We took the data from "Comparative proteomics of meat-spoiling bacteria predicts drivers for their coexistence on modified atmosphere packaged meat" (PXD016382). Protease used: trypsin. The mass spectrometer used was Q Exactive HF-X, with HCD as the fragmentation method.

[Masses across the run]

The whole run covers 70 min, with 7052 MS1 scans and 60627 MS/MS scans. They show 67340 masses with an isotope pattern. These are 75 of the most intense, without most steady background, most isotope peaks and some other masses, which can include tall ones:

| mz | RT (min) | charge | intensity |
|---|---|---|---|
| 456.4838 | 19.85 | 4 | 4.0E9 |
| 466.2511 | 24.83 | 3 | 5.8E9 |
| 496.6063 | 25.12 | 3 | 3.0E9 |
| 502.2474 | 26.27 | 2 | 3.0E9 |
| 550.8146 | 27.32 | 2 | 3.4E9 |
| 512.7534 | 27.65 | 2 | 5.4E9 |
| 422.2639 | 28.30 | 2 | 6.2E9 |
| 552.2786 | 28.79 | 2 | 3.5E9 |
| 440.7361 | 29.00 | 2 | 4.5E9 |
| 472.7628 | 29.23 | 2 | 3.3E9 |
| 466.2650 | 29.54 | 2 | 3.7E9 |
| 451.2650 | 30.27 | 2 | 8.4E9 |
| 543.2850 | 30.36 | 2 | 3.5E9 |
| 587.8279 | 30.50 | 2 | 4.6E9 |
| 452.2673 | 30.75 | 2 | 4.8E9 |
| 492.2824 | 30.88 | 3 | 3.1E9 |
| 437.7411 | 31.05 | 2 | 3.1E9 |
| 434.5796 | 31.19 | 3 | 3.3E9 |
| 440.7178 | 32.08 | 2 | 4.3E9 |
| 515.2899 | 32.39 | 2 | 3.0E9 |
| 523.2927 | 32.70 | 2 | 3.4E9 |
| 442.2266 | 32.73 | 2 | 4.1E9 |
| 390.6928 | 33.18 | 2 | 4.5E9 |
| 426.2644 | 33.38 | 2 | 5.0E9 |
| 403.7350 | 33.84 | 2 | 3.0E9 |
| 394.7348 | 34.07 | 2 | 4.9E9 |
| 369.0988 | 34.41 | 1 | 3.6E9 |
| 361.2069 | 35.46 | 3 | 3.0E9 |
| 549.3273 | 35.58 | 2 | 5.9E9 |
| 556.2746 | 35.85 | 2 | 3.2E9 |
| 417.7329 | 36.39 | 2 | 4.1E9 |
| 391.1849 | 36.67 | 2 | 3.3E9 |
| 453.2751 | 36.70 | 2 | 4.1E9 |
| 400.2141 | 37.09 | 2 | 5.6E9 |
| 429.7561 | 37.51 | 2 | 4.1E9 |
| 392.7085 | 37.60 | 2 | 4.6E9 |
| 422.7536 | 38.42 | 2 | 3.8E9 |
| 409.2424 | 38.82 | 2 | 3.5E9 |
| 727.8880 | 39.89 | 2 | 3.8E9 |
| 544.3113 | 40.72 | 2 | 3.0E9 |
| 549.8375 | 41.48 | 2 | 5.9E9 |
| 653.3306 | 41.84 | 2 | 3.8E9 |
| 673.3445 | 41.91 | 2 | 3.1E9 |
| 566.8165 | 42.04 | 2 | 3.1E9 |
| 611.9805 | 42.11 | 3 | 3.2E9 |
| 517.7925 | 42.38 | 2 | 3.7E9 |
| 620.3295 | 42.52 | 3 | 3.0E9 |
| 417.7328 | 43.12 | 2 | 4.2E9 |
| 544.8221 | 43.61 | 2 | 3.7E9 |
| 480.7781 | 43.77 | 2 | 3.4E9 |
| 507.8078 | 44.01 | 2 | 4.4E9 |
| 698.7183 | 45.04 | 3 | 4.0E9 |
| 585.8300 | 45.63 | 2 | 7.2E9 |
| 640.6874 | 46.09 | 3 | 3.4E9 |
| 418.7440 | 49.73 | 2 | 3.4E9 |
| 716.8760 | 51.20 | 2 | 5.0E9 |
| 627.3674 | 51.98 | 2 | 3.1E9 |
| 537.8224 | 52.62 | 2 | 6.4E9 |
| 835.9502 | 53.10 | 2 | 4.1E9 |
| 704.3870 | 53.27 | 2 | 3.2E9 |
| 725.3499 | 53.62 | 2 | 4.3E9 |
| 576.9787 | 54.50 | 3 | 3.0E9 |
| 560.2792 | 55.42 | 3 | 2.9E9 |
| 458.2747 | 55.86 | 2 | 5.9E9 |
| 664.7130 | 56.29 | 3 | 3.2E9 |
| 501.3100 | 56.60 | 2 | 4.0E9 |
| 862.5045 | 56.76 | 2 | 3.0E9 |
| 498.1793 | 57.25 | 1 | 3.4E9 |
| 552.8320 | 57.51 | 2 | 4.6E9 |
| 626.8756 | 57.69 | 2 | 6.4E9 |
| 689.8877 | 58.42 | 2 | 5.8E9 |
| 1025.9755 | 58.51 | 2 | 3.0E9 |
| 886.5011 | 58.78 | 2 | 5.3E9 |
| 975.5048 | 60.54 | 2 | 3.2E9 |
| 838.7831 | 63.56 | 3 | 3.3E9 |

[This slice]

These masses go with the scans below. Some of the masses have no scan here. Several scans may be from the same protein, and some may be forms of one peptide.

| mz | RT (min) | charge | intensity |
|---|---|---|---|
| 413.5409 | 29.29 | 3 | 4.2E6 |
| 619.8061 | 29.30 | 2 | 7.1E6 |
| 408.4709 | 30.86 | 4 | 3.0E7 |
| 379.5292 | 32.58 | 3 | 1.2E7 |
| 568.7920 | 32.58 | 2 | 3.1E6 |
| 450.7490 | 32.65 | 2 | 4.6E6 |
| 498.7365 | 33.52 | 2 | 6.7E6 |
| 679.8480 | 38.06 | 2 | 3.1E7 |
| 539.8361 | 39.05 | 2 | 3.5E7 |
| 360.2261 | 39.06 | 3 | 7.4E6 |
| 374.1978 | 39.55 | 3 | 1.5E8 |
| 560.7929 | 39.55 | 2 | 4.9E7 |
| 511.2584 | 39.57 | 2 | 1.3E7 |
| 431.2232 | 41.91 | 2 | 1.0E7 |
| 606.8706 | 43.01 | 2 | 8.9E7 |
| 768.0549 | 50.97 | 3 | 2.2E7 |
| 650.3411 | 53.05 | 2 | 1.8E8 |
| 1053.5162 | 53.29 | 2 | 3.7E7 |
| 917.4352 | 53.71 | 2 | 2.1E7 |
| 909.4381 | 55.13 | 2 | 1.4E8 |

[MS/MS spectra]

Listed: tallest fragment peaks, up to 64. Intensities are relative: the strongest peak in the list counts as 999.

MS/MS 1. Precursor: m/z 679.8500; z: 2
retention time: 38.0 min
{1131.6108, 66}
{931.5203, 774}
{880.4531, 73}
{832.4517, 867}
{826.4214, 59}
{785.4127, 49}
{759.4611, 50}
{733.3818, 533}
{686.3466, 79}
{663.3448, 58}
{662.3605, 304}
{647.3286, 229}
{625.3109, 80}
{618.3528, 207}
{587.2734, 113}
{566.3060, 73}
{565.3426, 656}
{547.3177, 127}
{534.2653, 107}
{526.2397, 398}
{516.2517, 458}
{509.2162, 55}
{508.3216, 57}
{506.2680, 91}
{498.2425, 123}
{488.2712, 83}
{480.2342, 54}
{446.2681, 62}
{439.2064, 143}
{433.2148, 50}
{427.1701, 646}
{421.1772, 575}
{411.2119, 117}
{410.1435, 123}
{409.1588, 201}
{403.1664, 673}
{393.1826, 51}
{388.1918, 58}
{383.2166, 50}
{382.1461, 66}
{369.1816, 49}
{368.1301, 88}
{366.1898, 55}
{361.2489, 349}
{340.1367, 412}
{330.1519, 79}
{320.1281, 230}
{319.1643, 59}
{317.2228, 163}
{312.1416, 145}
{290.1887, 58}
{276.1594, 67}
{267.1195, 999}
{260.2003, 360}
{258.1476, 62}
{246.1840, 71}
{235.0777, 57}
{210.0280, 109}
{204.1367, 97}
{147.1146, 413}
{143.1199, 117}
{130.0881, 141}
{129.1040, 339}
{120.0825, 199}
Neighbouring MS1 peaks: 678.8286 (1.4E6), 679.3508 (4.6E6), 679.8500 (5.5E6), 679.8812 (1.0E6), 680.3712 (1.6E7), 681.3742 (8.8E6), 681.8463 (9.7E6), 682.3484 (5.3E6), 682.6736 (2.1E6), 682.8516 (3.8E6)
Matched peaks: nothing assigned
Proposed sequence: no peptide assigned

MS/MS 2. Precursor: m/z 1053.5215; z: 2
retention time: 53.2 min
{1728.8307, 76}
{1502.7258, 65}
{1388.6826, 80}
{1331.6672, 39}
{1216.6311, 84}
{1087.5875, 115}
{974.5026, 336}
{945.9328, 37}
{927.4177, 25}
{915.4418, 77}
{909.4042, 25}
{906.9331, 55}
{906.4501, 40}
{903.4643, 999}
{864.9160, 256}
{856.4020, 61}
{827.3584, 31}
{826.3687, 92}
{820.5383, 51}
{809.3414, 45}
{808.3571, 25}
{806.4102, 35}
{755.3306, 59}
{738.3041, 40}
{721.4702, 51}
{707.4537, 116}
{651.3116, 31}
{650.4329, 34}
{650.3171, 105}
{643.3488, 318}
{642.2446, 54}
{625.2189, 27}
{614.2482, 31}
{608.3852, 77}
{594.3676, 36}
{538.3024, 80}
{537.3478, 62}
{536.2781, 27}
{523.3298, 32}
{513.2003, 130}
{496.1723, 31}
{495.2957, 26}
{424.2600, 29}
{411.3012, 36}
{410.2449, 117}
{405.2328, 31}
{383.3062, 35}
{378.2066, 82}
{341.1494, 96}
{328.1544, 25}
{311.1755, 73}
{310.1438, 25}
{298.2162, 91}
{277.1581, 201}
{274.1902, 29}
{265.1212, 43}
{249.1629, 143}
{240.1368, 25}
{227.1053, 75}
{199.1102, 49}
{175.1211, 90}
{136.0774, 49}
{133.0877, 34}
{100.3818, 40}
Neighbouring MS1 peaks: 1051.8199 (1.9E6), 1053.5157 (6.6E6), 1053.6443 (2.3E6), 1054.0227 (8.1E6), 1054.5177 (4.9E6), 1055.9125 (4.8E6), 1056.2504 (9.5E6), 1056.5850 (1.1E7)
Matched peaks: 175.1211 [y1]; 274.1902 [y2]; 405.2328 [y3]; 536.2781 [y4]; 650.3171 [y5]; 806.4102 [y7]; 903.4643 [y8]; 974.5026 [y9]; 1087.5875 [y10]; 1216.6311 [y11]; 1331.6672 [y12]; 1388.6826 [y13]; 1502.7258 [y14]; 1728.8307 [y16]; 864.9160 [y16 2+]; 915.4418 [y17 2+]; 277.1581 [b2]; 378.2066 [b3]; 856.4020 [y16-NH3 2+]; 906.9331 [y17-NH3 2+]; 249.1629 [a2]; 199.1102 [int TP]; 227.1053 [int PE]; 265.1212 [int YT]; 310.1438 [int TPE-H2O]; 328.1544 [int TPE]; 341.1494 [int PEN]; 513.2003 [int PENGD]; 642.2446 [int PENGDE]; 136.0774 [imm. Y]
Proposed sequence: IYTPENGDELAPGVNMMVR
Estimated confidence: firm
Source protein: DNA-directed RNA polymerase subunit beta (rpoB, A0AB35G0Y6)

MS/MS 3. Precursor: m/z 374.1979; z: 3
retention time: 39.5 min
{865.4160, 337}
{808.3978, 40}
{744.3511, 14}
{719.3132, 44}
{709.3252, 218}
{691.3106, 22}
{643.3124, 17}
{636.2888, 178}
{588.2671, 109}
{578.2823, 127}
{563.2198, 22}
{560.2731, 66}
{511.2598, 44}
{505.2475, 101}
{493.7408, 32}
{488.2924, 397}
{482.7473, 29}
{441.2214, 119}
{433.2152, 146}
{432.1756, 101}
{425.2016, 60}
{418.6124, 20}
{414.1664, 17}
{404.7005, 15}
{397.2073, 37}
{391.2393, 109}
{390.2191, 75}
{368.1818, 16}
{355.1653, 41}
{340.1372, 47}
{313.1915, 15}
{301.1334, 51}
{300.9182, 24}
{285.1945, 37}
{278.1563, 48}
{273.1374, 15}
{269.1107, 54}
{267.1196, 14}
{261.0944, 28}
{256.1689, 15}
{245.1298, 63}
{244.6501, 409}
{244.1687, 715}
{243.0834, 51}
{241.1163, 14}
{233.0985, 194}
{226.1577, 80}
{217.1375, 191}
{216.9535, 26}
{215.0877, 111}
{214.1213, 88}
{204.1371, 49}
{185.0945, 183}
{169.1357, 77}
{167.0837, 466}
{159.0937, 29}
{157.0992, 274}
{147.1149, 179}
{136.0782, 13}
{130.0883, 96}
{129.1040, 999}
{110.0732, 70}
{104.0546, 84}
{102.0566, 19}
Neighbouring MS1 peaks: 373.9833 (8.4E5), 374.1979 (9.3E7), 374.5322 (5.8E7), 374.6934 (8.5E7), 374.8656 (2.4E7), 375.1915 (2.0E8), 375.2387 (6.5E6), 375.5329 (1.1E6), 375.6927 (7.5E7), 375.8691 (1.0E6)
Matched peaks: 147.1149 [y1]; 278.1563 [y2]; 441.2214 [y3]; 578.2823 [y4]; 709.3252 [y5]; 355.1653 [y5 2+]; 808.3978 [y6]; 404.7005 [y6 2+]; 865.4160 [y7]; 433.2152 [y7 2+]; 482.7473 [y8 2+]; 511.2598 [y9 2+]; 157.0992 [b2]; 256.1689 [b3]; 313.1915 [b4]; 130.0883 [y1-NH3]; 560.2731 [y4-H2O]; 129.1040 [a2]; 285.1945 [a4]; 214.1213 [int GVG]; 368.1818 [int VMH]; 425.2016 [int GVMH]; 432.1756 [int MHY]; 563.2198 [int MHYM]; 104.0546 [imm. M]; 110.0732 [imm. H]; 136.0782 [imm. Y]
Proposed sequence: VGVGVMHYMK
Estimated confidence: firm
Source protein: DNA-directed RNA polymerase subunit beta (rpoB, A0AB35G0Y6)

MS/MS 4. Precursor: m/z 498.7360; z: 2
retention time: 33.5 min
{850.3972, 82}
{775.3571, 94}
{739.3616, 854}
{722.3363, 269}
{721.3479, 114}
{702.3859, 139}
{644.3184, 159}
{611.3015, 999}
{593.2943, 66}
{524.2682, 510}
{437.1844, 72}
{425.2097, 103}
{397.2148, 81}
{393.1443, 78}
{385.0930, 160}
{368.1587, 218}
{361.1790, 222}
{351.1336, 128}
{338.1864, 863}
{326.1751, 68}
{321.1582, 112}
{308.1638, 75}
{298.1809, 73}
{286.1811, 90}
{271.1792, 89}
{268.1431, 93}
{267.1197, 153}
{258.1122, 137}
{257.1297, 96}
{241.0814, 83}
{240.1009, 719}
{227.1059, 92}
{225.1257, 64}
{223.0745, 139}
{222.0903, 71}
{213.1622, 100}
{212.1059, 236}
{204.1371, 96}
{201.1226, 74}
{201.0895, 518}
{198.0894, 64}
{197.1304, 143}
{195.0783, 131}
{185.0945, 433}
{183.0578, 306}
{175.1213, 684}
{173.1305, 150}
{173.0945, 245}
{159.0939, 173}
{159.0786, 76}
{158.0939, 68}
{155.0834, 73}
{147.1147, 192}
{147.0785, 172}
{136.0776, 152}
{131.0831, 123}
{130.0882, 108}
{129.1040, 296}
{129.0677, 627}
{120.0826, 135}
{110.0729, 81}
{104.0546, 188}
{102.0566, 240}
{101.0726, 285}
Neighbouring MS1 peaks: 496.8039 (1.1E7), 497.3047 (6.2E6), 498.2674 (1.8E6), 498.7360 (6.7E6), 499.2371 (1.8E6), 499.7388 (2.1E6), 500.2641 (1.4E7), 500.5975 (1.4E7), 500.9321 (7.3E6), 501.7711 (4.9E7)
Matched peaks: 175.1213 [y1]; 338.1864 [y2]; 524.2682 [y3]; 611.3015 [y4]; 739.3616 [y5]; 258.1122 [b2]; 158.0939 [y1-NH3]; 321.1582 [y2-NH3]; 593.2943 [y4-H2O]; 721.3479 [y5-H2O]; 722.3363 [y5-NH3]; 361.1790 [y5-H2O 2+]; 850.3972 [y6-NH3]; 425.2097 [y6-H2O 2+]; 240.1009 [b2-H2O]; 368.1587 [b3-H2O]; 102.0566 [a1]; 257.1297 [int QQ]; 437.1844 [int SWY]; 101.0726 [imm. Q]; 136.0776 [imm. Y]; 159.0939 [imm. W]
Proposed sequence: EQQSWYR
Estimated confidence: good
Source protein: AI-2E family transporter (KII88_04315, A0AB35FZD0)

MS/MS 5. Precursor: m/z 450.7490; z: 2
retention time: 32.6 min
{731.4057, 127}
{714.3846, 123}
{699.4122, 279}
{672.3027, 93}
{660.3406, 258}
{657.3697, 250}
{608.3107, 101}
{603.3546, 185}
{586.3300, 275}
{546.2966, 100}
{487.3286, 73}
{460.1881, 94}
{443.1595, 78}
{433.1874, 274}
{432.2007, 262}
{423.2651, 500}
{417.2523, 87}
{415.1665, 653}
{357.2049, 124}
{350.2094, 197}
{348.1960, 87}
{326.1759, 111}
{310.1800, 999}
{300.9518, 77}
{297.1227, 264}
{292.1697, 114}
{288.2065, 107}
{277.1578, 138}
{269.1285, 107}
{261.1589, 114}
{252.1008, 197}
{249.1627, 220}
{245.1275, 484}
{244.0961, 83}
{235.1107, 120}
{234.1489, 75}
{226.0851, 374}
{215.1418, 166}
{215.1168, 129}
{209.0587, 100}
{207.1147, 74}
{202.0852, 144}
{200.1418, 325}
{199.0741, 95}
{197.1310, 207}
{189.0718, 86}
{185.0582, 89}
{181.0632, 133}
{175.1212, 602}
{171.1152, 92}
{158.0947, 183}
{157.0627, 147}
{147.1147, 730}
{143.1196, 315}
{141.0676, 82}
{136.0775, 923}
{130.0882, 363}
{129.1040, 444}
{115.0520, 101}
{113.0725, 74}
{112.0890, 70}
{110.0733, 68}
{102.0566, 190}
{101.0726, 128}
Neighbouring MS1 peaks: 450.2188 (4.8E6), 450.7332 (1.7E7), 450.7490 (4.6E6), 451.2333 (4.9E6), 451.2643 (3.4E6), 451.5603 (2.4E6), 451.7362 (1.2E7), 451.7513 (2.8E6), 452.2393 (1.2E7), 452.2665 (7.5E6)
Matched peaks: 147.1147 [y1]; 261.1589 [y2]; 487.3286 [y4]; 699.4122 [y6]; 350.2094 [y6 2+]; 202.0852 [b2]; 129.1040 [y1-H2O]; 130.0882 [y1-NH3]; 185.0582 [b2-NH3]
Proposed sequence: SNPDLLNK
Estimated confidence: good
Source protein: DNA-directed RNA polymerase subunit beta (rpoB, A0AB35G0Y6)

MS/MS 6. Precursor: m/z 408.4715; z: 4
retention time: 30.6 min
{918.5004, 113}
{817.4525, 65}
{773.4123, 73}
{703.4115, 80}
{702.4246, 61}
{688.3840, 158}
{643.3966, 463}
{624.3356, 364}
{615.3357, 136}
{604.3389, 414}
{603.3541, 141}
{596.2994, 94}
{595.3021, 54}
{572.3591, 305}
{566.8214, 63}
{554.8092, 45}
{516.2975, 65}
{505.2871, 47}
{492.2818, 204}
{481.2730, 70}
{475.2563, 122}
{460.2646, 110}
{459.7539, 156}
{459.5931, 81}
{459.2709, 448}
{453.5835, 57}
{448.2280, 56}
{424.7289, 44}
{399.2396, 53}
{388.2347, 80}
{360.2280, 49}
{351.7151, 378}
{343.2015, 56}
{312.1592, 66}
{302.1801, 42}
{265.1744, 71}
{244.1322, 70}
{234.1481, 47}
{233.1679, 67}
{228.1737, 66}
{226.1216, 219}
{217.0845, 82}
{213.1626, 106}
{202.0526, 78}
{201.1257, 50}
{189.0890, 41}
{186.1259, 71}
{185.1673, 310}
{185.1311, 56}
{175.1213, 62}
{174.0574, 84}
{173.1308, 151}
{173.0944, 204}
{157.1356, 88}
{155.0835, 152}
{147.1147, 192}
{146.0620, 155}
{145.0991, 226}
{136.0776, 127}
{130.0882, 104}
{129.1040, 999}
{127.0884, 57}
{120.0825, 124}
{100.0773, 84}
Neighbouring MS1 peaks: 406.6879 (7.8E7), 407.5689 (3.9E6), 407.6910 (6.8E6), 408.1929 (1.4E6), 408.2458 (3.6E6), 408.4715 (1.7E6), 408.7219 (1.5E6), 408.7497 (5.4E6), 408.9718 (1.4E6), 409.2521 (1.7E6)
Matched peaks: nothing assigned
Proposed sequence: no reliable match

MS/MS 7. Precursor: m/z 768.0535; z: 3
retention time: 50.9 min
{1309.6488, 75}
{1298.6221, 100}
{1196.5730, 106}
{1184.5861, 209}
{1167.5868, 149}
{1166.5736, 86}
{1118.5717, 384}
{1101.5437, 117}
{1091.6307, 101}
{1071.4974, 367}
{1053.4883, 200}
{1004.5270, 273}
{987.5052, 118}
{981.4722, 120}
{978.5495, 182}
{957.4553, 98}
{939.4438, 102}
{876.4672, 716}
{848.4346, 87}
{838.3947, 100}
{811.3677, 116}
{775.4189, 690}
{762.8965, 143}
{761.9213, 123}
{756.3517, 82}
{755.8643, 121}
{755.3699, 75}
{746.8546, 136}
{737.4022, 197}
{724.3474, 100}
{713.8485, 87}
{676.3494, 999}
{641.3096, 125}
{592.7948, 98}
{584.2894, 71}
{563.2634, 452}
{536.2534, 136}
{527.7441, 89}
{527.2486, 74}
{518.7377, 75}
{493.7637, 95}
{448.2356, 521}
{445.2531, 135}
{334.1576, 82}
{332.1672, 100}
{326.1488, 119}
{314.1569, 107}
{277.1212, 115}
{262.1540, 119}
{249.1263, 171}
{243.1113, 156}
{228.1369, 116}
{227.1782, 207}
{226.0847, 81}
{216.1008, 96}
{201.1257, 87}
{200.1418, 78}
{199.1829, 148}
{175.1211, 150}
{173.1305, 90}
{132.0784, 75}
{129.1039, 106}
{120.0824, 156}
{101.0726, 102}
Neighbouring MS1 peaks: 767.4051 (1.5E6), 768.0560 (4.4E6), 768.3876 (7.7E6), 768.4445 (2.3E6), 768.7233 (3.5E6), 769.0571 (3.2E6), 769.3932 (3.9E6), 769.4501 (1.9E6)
Matched peaks: 175.1211 [y1]; 262.1540 [y2]; 448.2356 [y3]; 563.2634 [y4]; 676.3494 [y5]; 775.4189 [y6]; 876.4672 [y7]; 1004.5270 [y8]; 1118.5717 [y9]; 277.1212 [b2]; 641.3096 [b5]; 957.4553 [b8]; 1071.4974 [b9]; 536.2534 [b9 2+]; 1184.5861 [b10]; 592.7948 [b10 2+]; 1298.6221 [b11]; 713.8485 [b12 2+]; 987.5052 [y8-NH3]; 493.7637 [y8-H2O 2+]; 1101.5437 [y9-NH3]; 724.3474 [b6-H2O]; 838.3947 [b7-H2O]; 939.4438 [b8-H2O]; 1053.4883 [b9-H2O]; 527.2486 [b9-H2O 2+]; 527.7441 [b9-NH3 2+]; 1166.5736 [b10-H2O]; 755.3699 [b13-H2O 2+]; 755.8643 [b13-NH3 2+]; 249.1263 [a2]; 173.1305 [int TV-CO]; 200.1418 [int LN-CO]; 201.1257 [int TV]; 216.1008 [int TN]; 228.1369 [int LN]; 243.1113 [int NQ]; 101.0726 [imm. Q]; 120.0824 [imm. F]
Proposed sequence: EFLNHTNTNINQTVIDWSR
Estimated confidence: firm
Source protein: AI-2E family transporter (KII88_04315, A0AB35FZD0)

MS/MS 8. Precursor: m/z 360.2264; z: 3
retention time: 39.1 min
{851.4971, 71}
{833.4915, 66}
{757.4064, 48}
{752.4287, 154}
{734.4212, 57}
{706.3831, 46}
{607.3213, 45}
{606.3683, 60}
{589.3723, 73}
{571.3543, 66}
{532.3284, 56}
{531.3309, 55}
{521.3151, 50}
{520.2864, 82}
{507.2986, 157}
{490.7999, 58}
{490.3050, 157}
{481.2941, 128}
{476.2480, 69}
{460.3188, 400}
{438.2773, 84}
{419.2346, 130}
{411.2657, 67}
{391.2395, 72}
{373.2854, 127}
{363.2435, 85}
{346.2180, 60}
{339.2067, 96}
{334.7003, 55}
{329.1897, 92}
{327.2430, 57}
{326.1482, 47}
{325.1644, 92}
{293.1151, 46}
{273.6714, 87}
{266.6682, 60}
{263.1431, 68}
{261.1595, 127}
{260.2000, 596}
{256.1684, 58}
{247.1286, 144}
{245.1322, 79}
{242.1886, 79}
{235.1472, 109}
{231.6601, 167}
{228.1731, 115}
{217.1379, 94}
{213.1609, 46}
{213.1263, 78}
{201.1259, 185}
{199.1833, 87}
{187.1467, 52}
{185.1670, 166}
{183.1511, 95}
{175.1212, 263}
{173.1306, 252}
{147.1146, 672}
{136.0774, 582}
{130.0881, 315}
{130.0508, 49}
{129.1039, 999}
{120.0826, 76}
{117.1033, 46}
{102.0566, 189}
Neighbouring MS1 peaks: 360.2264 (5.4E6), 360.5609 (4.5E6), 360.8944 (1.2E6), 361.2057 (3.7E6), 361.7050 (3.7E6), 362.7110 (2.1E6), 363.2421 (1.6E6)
Matched peaks: 147.1146 [y1]; 260.2000 [y2]; 373.2854 [y3]; 187.1467 [y3 2+]; 460.3188 [y4]; 752.4287 [y6]; 851.4971 [y7]; 228.1731 [b2]; 327.2430 [b3]; 490.3050 [b4]; 706.3831 [b6]; 129.1039 [y1-H2O]; 130.0881 [y1-NH3]; 242.1886 [y2-H2O]; 571.3543 [y5-H2O]; 734.4212 [y6-H2O]; 833.4915 [y7-H2O]; 481.2941 [y8-H2O 2+]; 173.1306 [int SI-CO]; 201.1259 [int SI]; 235.1472 [int VY-CO]; 263.1431 [int VY]; 293.1151 [int YE]; 391.2395 [int KVY]; 520.2864 [int KVYE]; 102.0566 [imm. E]; 136.0774 [imm. Y]
Proposed sequence: VKVYESIIK
Estimated confidence: firm
Source protein: DNA-directed RNA polymerase subunit beta (rpoB, A0AB35G0Y6)

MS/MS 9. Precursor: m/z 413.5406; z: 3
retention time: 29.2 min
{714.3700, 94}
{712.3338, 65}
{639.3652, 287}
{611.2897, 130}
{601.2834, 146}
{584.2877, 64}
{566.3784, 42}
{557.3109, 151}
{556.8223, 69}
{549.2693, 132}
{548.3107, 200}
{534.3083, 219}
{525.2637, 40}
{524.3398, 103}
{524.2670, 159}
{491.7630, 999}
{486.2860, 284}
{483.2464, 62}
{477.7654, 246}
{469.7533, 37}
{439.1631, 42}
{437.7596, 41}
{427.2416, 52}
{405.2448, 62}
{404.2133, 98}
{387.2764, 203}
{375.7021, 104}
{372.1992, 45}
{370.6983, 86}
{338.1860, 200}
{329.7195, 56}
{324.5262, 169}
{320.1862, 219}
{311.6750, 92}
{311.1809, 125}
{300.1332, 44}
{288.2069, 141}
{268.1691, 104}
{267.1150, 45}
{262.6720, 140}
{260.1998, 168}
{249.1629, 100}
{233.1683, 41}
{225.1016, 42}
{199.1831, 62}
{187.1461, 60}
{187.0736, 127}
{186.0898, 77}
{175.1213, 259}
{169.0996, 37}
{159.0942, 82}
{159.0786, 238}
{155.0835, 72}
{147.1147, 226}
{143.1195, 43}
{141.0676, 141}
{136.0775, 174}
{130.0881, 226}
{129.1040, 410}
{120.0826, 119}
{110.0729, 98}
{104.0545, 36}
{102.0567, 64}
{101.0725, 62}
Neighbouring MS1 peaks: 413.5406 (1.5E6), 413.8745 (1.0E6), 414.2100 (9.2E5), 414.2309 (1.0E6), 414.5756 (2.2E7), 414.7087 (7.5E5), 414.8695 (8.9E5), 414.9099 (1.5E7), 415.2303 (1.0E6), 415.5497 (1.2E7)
Against scan 4, the neutral mass is about 242.14 Da heavier. Shared peaks include scan 4's y1, y2, y3 and y4.
Matched peaks: 175.1213 [y1]; 338.1860 [y2]; 524.2670 [y3]; 611.2897 [y4]; 136.0775 [imm. Y]; 159.0942 [imm. W]
Proposed sequence: NKEQQSWYR
Estimated confidence: good
Source protein: AI-2E family transporter (KII88_04315, A0AB35FZD0)

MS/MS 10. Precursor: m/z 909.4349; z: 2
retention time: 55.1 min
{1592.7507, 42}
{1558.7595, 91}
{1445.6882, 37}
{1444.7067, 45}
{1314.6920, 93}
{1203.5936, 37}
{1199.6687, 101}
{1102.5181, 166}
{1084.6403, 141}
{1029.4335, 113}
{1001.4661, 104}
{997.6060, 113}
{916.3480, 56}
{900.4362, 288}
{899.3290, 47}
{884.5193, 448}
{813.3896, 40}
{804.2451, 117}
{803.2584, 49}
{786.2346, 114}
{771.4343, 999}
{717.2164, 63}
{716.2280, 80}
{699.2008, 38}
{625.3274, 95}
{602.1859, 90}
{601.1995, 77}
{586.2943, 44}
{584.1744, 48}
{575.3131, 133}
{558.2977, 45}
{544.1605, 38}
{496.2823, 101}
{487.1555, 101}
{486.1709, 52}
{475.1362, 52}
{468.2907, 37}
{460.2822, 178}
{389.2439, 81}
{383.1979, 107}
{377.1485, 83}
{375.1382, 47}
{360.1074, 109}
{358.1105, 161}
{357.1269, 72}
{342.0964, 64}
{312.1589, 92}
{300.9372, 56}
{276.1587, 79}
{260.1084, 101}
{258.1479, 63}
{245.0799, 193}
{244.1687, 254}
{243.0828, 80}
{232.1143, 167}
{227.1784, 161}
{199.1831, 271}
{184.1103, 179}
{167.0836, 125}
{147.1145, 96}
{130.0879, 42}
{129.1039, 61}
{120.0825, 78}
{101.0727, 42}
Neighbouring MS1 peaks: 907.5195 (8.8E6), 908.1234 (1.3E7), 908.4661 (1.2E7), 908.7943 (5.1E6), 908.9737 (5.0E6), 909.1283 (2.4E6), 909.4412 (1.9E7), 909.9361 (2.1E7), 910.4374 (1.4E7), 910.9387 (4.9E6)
Matched peaks: 147.1145 [y1]; 276.1587 [y2]; 389.2439 [y3]; 460.2822 [y4]; 575.3131 [y5]; 771.4343 [y7]; 884.5193 [y8]; 997.6060 [y9]; 1084.6403 [y10]; 1199.6687 [y11]; 1314.6920 [y12]; 1558.7595 [y14]; 260.1084 [b2]; 375.1382 [b3]; 129.1039 [y1-H2O]; 130.0879 [y1-NH3]; 258.1479 [y2-H2O]; 243.0828 [b2-NH3]; 357.1269 [b3-H2O]; 358.1105 [b3-NH3]; 486.1709 [b4-H2O]; 487.1555 [b4-NH3]; 601.1995 [b5-H2O]; 602.1859 [b5-NH3]; 716.2280 [b6-H2O]; 717.2164 [b6-NH3]; 803.2584 [b7-H2O]; 804.2451 [b7-NH3]; 916.3480 [b8-H2O]; 1029.4335 [b9-H2O]; 101.0727 [a1]; 232.1143 [a2]; 900.4362 [parent-H2O 2+]; 199.1831 [int IL-CO]; 227.1784 [int IL]; 245.0799 [int DE]; 312.1589 [int PVD]; 342.0964 [int DED-H2O]; 360.1074 [int DED]; 383.1979 [int PVDA]; 475.1362 [int DEDD]; 496.2823 [int PVDAL]; 625.3274 [int PVDALE]
Proposed sequence: QMDEDDSILPVDALEK
Estimated confidence: firm
Source protein: DNA-directed RNA polymerase subunit beta (rpoB, A0AB35G0Y6)

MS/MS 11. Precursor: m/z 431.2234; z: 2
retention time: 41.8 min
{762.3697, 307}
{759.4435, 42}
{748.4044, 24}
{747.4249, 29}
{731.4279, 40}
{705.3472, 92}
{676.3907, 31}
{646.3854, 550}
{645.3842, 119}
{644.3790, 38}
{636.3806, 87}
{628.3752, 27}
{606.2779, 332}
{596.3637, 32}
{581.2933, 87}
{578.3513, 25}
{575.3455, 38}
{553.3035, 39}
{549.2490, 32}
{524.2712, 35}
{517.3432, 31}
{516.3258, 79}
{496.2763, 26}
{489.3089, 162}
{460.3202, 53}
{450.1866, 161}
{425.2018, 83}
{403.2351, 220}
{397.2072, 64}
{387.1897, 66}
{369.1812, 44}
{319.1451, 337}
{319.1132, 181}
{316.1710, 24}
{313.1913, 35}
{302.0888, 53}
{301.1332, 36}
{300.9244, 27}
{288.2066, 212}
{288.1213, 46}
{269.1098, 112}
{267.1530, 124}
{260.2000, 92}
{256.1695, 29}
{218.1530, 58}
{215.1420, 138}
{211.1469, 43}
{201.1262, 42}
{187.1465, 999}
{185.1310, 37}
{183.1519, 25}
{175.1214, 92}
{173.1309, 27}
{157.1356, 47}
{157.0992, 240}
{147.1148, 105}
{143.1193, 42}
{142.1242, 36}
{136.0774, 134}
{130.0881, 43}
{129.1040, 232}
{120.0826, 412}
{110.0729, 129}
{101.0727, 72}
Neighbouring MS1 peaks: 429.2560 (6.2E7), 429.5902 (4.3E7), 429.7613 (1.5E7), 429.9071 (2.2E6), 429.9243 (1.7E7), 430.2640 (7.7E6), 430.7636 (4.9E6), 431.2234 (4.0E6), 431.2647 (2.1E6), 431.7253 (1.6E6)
Relative to scan 3, the neutral mass is about 259.14 Da lighter. Shared peaks include that scan's b2, b3 and b4. Moved by the same mass: that scan's y4 to 319.1451 (y2 here), y5 to 450.1866 (y3 here), y7 to 606.2779 (y5 here).
Matched peaks: 319.1451 [y2]; 450.1866 [y3]; 606.2779 [y5]; 705.3472 [y6]; 762.3697 [y7]; 157.0992 [b2]; 256.1695 [b3]; 313.1913 [b4]; 301.1332 [y2-H2O]; 129.1040 [a2]; 425.2018 [int GVMH]; 110.0729 [imm. H]; 136.0774 [imm. Y]
Proposed sequence: VGVGVMHY
Estimated confidence: firm
Source protein: DNA-directed RNA polymerase subunit beta (rpoB, A0AB35G0Y6)

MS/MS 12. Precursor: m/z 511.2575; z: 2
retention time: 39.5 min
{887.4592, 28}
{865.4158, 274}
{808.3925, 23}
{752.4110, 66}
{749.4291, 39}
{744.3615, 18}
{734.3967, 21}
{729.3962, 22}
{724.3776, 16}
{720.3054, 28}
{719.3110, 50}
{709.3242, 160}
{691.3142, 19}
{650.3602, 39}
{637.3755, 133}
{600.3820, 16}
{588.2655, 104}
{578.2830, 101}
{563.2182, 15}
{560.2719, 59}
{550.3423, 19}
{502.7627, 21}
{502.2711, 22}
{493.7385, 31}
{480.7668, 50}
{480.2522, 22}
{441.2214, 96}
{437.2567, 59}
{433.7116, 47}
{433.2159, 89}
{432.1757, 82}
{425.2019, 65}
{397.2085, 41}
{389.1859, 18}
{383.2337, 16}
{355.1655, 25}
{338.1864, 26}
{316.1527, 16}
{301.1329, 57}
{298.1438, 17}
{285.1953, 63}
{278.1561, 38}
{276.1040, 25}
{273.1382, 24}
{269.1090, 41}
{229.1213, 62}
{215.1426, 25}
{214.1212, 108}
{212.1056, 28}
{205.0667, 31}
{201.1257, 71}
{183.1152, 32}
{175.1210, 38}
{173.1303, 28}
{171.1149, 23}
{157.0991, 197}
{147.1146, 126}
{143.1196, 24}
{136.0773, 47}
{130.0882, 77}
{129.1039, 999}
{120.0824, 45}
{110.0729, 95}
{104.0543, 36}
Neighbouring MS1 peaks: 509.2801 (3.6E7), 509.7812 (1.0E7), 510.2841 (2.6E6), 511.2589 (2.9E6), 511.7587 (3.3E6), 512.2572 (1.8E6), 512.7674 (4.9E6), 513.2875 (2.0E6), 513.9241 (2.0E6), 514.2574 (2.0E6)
Compared with scan 3, this peptide measures about 99.07 Da lighter. The two peak together, so the shorter may have broken off the longer in the ion source. Shared peaks include that scan's y2, y3, y4, y5, y5 2+, y6, y7 and y7 2+. Moved by the same mass: scan 3's b3 to 157.0991 (b2 here), b4 to 214.1212 (b3 here).
Matched peaks: 147.1146 [y1]; 278.1561 [y2]; 441.2214 [y3]; 578.2830 [y4]; 709.3242 [y5]; 355.1655 [y5 2+]; 808.3925 [y6]; 865.4158 [y7]; 433.2159 [y7 2+]; 157.0991 [b2]; 214.1212 [b3]; 744.3615 [b7]; 130.0882 [y1-NH3]; 560.2719 [y4-H2O]; 129.1039 [a2]; 269.1090 [int MH]; 273.1382 [int HY-CO]; 301.1329 [int HY]; 425.2019 [int GVMH]; 432.1757 [int MHY]; 563.2182 [int MHYM]; 104.0543 [imm. M]; 110.0729 [imm. H]; 136.0773 [imm. Y]
Proposed sequence: GVGVMHYMK
Estimated confidence: firm
Source protein: DNA-directed RNA polymerase subunit beta (rpoB, A0AB35G0Y6)

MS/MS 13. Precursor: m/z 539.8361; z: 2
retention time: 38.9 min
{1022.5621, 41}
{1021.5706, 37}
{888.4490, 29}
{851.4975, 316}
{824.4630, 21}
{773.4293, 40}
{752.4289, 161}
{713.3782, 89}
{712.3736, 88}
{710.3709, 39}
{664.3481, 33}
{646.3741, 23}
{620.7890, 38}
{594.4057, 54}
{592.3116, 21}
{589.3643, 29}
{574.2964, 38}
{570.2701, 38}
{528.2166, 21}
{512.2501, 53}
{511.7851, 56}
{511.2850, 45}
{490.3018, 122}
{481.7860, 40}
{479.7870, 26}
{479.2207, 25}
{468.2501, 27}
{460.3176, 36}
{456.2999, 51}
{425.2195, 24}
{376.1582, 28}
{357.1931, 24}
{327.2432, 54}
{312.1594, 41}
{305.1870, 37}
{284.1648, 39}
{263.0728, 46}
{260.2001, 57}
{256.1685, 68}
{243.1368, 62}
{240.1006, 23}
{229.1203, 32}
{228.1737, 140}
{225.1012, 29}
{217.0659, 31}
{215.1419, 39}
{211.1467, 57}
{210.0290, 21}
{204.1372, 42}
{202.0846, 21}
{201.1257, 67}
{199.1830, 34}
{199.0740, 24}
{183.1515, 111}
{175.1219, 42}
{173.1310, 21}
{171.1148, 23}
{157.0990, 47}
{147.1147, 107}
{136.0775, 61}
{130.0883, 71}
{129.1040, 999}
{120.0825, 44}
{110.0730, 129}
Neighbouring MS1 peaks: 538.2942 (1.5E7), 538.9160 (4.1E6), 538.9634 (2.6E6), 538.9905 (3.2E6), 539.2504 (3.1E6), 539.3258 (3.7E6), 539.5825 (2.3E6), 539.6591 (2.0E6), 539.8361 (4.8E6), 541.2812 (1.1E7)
The same neutral mass as scan 8, at another charge and at about the same time. Recurring here: scan 8's b2, b3, y1, y2, y4, y6 and y7.
Matched peaks: 147.1147 [y1]; 260.2001 [y2]; 460.3176 [y4]; 589.3643 [y5]; 752.4289 [y6]; 851.4975 [y7]; 228.1737 [b2]; 327.2432 [b3]; 129.1040 [y1-H2O]; 130.0883 [y1-NH3]; 481.7860 [y8-NH3 2+]; 211.1467 [b2-NH3]; 479.2207 [int VYES]; 136.0775 [imm. Y]
Proposed sequence: VKVYESIIK
Estimated confidence: firm
Source protein: DNA-directed RNA polymerase subunit beta (rpoB, A0AB35G0Y6)

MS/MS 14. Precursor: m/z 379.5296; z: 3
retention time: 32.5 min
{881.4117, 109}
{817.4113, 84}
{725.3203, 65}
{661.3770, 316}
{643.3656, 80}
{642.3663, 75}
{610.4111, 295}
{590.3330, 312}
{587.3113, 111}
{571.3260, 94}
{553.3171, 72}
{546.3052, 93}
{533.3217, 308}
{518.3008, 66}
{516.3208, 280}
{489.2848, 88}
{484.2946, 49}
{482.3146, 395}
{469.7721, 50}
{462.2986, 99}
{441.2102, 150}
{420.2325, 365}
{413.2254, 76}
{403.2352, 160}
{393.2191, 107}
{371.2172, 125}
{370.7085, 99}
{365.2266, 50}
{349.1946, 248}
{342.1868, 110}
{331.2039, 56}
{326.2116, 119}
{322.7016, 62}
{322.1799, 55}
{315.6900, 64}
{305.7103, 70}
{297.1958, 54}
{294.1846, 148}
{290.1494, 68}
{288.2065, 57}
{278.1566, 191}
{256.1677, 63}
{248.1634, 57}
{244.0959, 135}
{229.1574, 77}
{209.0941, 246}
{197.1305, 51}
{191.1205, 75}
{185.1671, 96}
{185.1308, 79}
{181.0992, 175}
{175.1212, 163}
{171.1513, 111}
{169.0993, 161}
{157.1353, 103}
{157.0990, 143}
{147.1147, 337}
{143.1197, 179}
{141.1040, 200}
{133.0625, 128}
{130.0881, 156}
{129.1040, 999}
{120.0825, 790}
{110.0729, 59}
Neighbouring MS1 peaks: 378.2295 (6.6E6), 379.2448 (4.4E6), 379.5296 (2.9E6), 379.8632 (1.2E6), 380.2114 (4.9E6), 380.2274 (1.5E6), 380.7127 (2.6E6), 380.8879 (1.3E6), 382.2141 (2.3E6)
Compared with scan 3, the neutral mass is about 16.00 Da heavier. Recurring here: scan 3's b2, b3, y1 and y2. Moved by the same mass, divided by the ion's charge: scan 3's y5 to 725.3203, y7 to 881.4117, y7 2+ to 441.2102.
Matched peaks: 147.1147 [y1]; 278.1566 [y2]; 725.3203 [y5]; 881.4117 [y7]; 441.2102 [y7 2+]; 157.0990 [b2]; 256.1677 [b3]; 130.0881 [y1-NH3]; 817.4113 [y7-CH4SO]; 129.1040 [a2]; 110.0729 [imm. H]
Proposed sequence: VGVGVM(ox)HYMK
Estimated confidence: good
Source protein: DNA-directed RNA polymerase subunit beta (rpoB, A0AB35G0Y6)

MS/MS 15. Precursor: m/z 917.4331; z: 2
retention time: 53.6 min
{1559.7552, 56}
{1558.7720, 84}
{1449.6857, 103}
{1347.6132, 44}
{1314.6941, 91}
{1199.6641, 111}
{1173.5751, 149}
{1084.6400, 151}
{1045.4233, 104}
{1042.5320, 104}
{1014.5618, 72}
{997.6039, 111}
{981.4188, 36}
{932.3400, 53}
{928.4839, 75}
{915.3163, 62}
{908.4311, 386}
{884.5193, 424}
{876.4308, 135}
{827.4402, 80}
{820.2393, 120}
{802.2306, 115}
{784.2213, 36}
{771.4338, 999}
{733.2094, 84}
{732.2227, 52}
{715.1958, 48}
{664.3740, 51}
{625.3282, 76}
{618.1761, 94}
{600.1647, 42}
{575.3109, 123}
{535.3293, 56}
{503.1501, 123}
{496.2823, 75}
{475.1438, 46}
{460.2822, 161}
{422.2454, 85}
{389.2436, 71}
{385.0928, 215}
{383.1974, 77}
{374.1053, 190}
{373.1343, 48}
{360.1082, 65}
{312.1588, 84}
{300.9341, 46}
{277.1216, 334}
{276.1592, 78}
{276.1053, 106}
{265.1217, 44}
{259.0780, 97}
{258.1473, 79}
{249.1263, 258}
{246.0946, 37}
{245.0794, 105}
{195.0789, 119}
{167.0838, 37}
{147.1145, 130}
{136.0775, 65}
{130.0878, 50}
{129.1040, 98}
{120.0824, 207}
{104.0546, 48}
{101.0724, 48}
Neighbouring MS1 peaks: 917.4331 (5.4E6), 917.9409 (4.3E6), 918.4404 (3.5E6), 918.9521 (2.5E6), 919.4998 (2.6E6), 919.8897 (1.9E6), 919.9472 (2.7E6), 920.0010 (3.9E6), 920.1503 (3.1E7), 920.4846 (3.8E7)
Compared with scan 10, this peptide measures about 16.00 Da heavier. Shared peaks include that scan's y5, y7, y8, y9, y10, y11, y12 and y14. Shifted by that mass: scan 10's b2 to 276.1053.
Matched peaks: 147.1145 [y1]; 276.1592 [y2]; 389.2436 [y3]; 460.2822 [y4]; 575.3109 [y5]; 771.4338 [y7]; 884.5193 [y8]; 997.6039 [y9]; 1084.6400 [y10]; 1199.6641 [y11]; 1314.6941 [y12]; 1558.7720 [y14]; 276.1053 [b2]; 129.1040 [y1-H2O]; 130.0878 [y1-NH3]; 258.1473 [y2-H2O]; 259.0780 [b2-NH3]; 374.1053 [b3-NH3]; 503.1501 [b4-NH3]; 618.1761 [b5-NH3]; 732.2227 [b6-H2O]; 733.2094 [b6-NH3]; 820.2393 [b7-NH3]; 932.3400 [b8-H2O]; 1045.4233 [b9-H2O]; 101.0724 [a1]; 908.4311 [parent-H2O 2+]; 245.0794 [int DE]; 312.1588 [int PVD]; 360.1082 [int DED]; 383.1974 [int PVDA]; 496.2823 [int PVDAL]; 625.3282 [int PVDALE]; 104.0546 [imm. M]
Proposed sequence: QM(ox)DEDDSILPVDALEK
Estimated confidence: firm
Source protein: DNA-directed RNA polymerase subunit beta (rpoB, A0AB35G0Y6)

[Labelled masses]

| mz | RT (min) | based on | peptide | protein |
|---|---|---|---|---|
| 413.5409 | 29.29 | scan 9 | NKEQQSWYR | AI-2E family transporter (A0AB35FZD0) |
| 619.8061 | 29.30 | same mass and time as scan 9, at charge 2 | NKEQQSWYR | AI-2E family transporter (A0AB35FZD0) |
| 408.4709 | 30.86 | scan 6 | unassigned | - |
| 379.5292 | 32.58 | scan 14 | VGVGVM(ox)HYMK | rpoB |
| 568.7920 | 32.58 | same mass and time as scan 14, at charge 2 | VGVGVM(ox)HYMK | rpoB |
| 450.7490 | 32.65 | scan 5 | SNPDLLNK | rpoB |
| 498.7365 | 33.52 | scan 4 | EQQSWYR | AI-2E family transporter (A0AB35FZD0) |
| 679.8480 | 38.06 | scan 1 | unassigned | - |
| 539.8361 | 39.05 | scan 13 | VKVYESIIK | rpoB |
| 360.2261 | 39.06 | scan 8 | VKVYESIIK | rpoB |
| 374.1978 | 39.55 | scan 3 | VGVGVMHYMK | rpoB |
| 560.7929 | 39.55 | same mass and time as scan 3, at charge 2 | VGVGVMHYMK | rpoB |
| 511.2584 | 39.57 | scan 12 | GVGVMHYMK | rpoB |
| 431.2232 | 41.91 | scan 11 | VGVGVMHY | rpoB |
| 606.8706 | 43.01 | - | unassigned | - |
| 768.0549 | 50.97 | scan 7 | EFLNHTNTNINQTVIDWSR | AI-2E family transporter (A0AB35FZD0) |
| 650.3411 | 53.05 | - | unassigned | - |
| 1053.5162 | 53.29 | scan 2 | IYTPENGDELAPGVNMMVR | rpoB |
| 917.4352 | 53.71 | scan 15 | QM(ox)DEDDSILPVDALEK | rpoB |
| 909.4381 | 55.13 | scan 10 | QMDEDDSILPVDALEK | rpoB |

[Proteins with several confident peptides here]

- Scans 2, 3, 5, 8, 10, 11, 12, 13, 14 and 15: 7 peptides of DNA-directed RNA polymerase subunit beta (rpoB, A0AB35G0Y6). These scans cover residues 890-908, 1028-1037, 1105-1113, 1154-1169 and 1173-1180 of its 1204 residues.
- Scans 4, 7 and 9: 3 peptides of AI-2E family transporter (KII88_04315, A0AB35FZD0). These scans cover residues 4-12 and 145-163 of its 384 residues.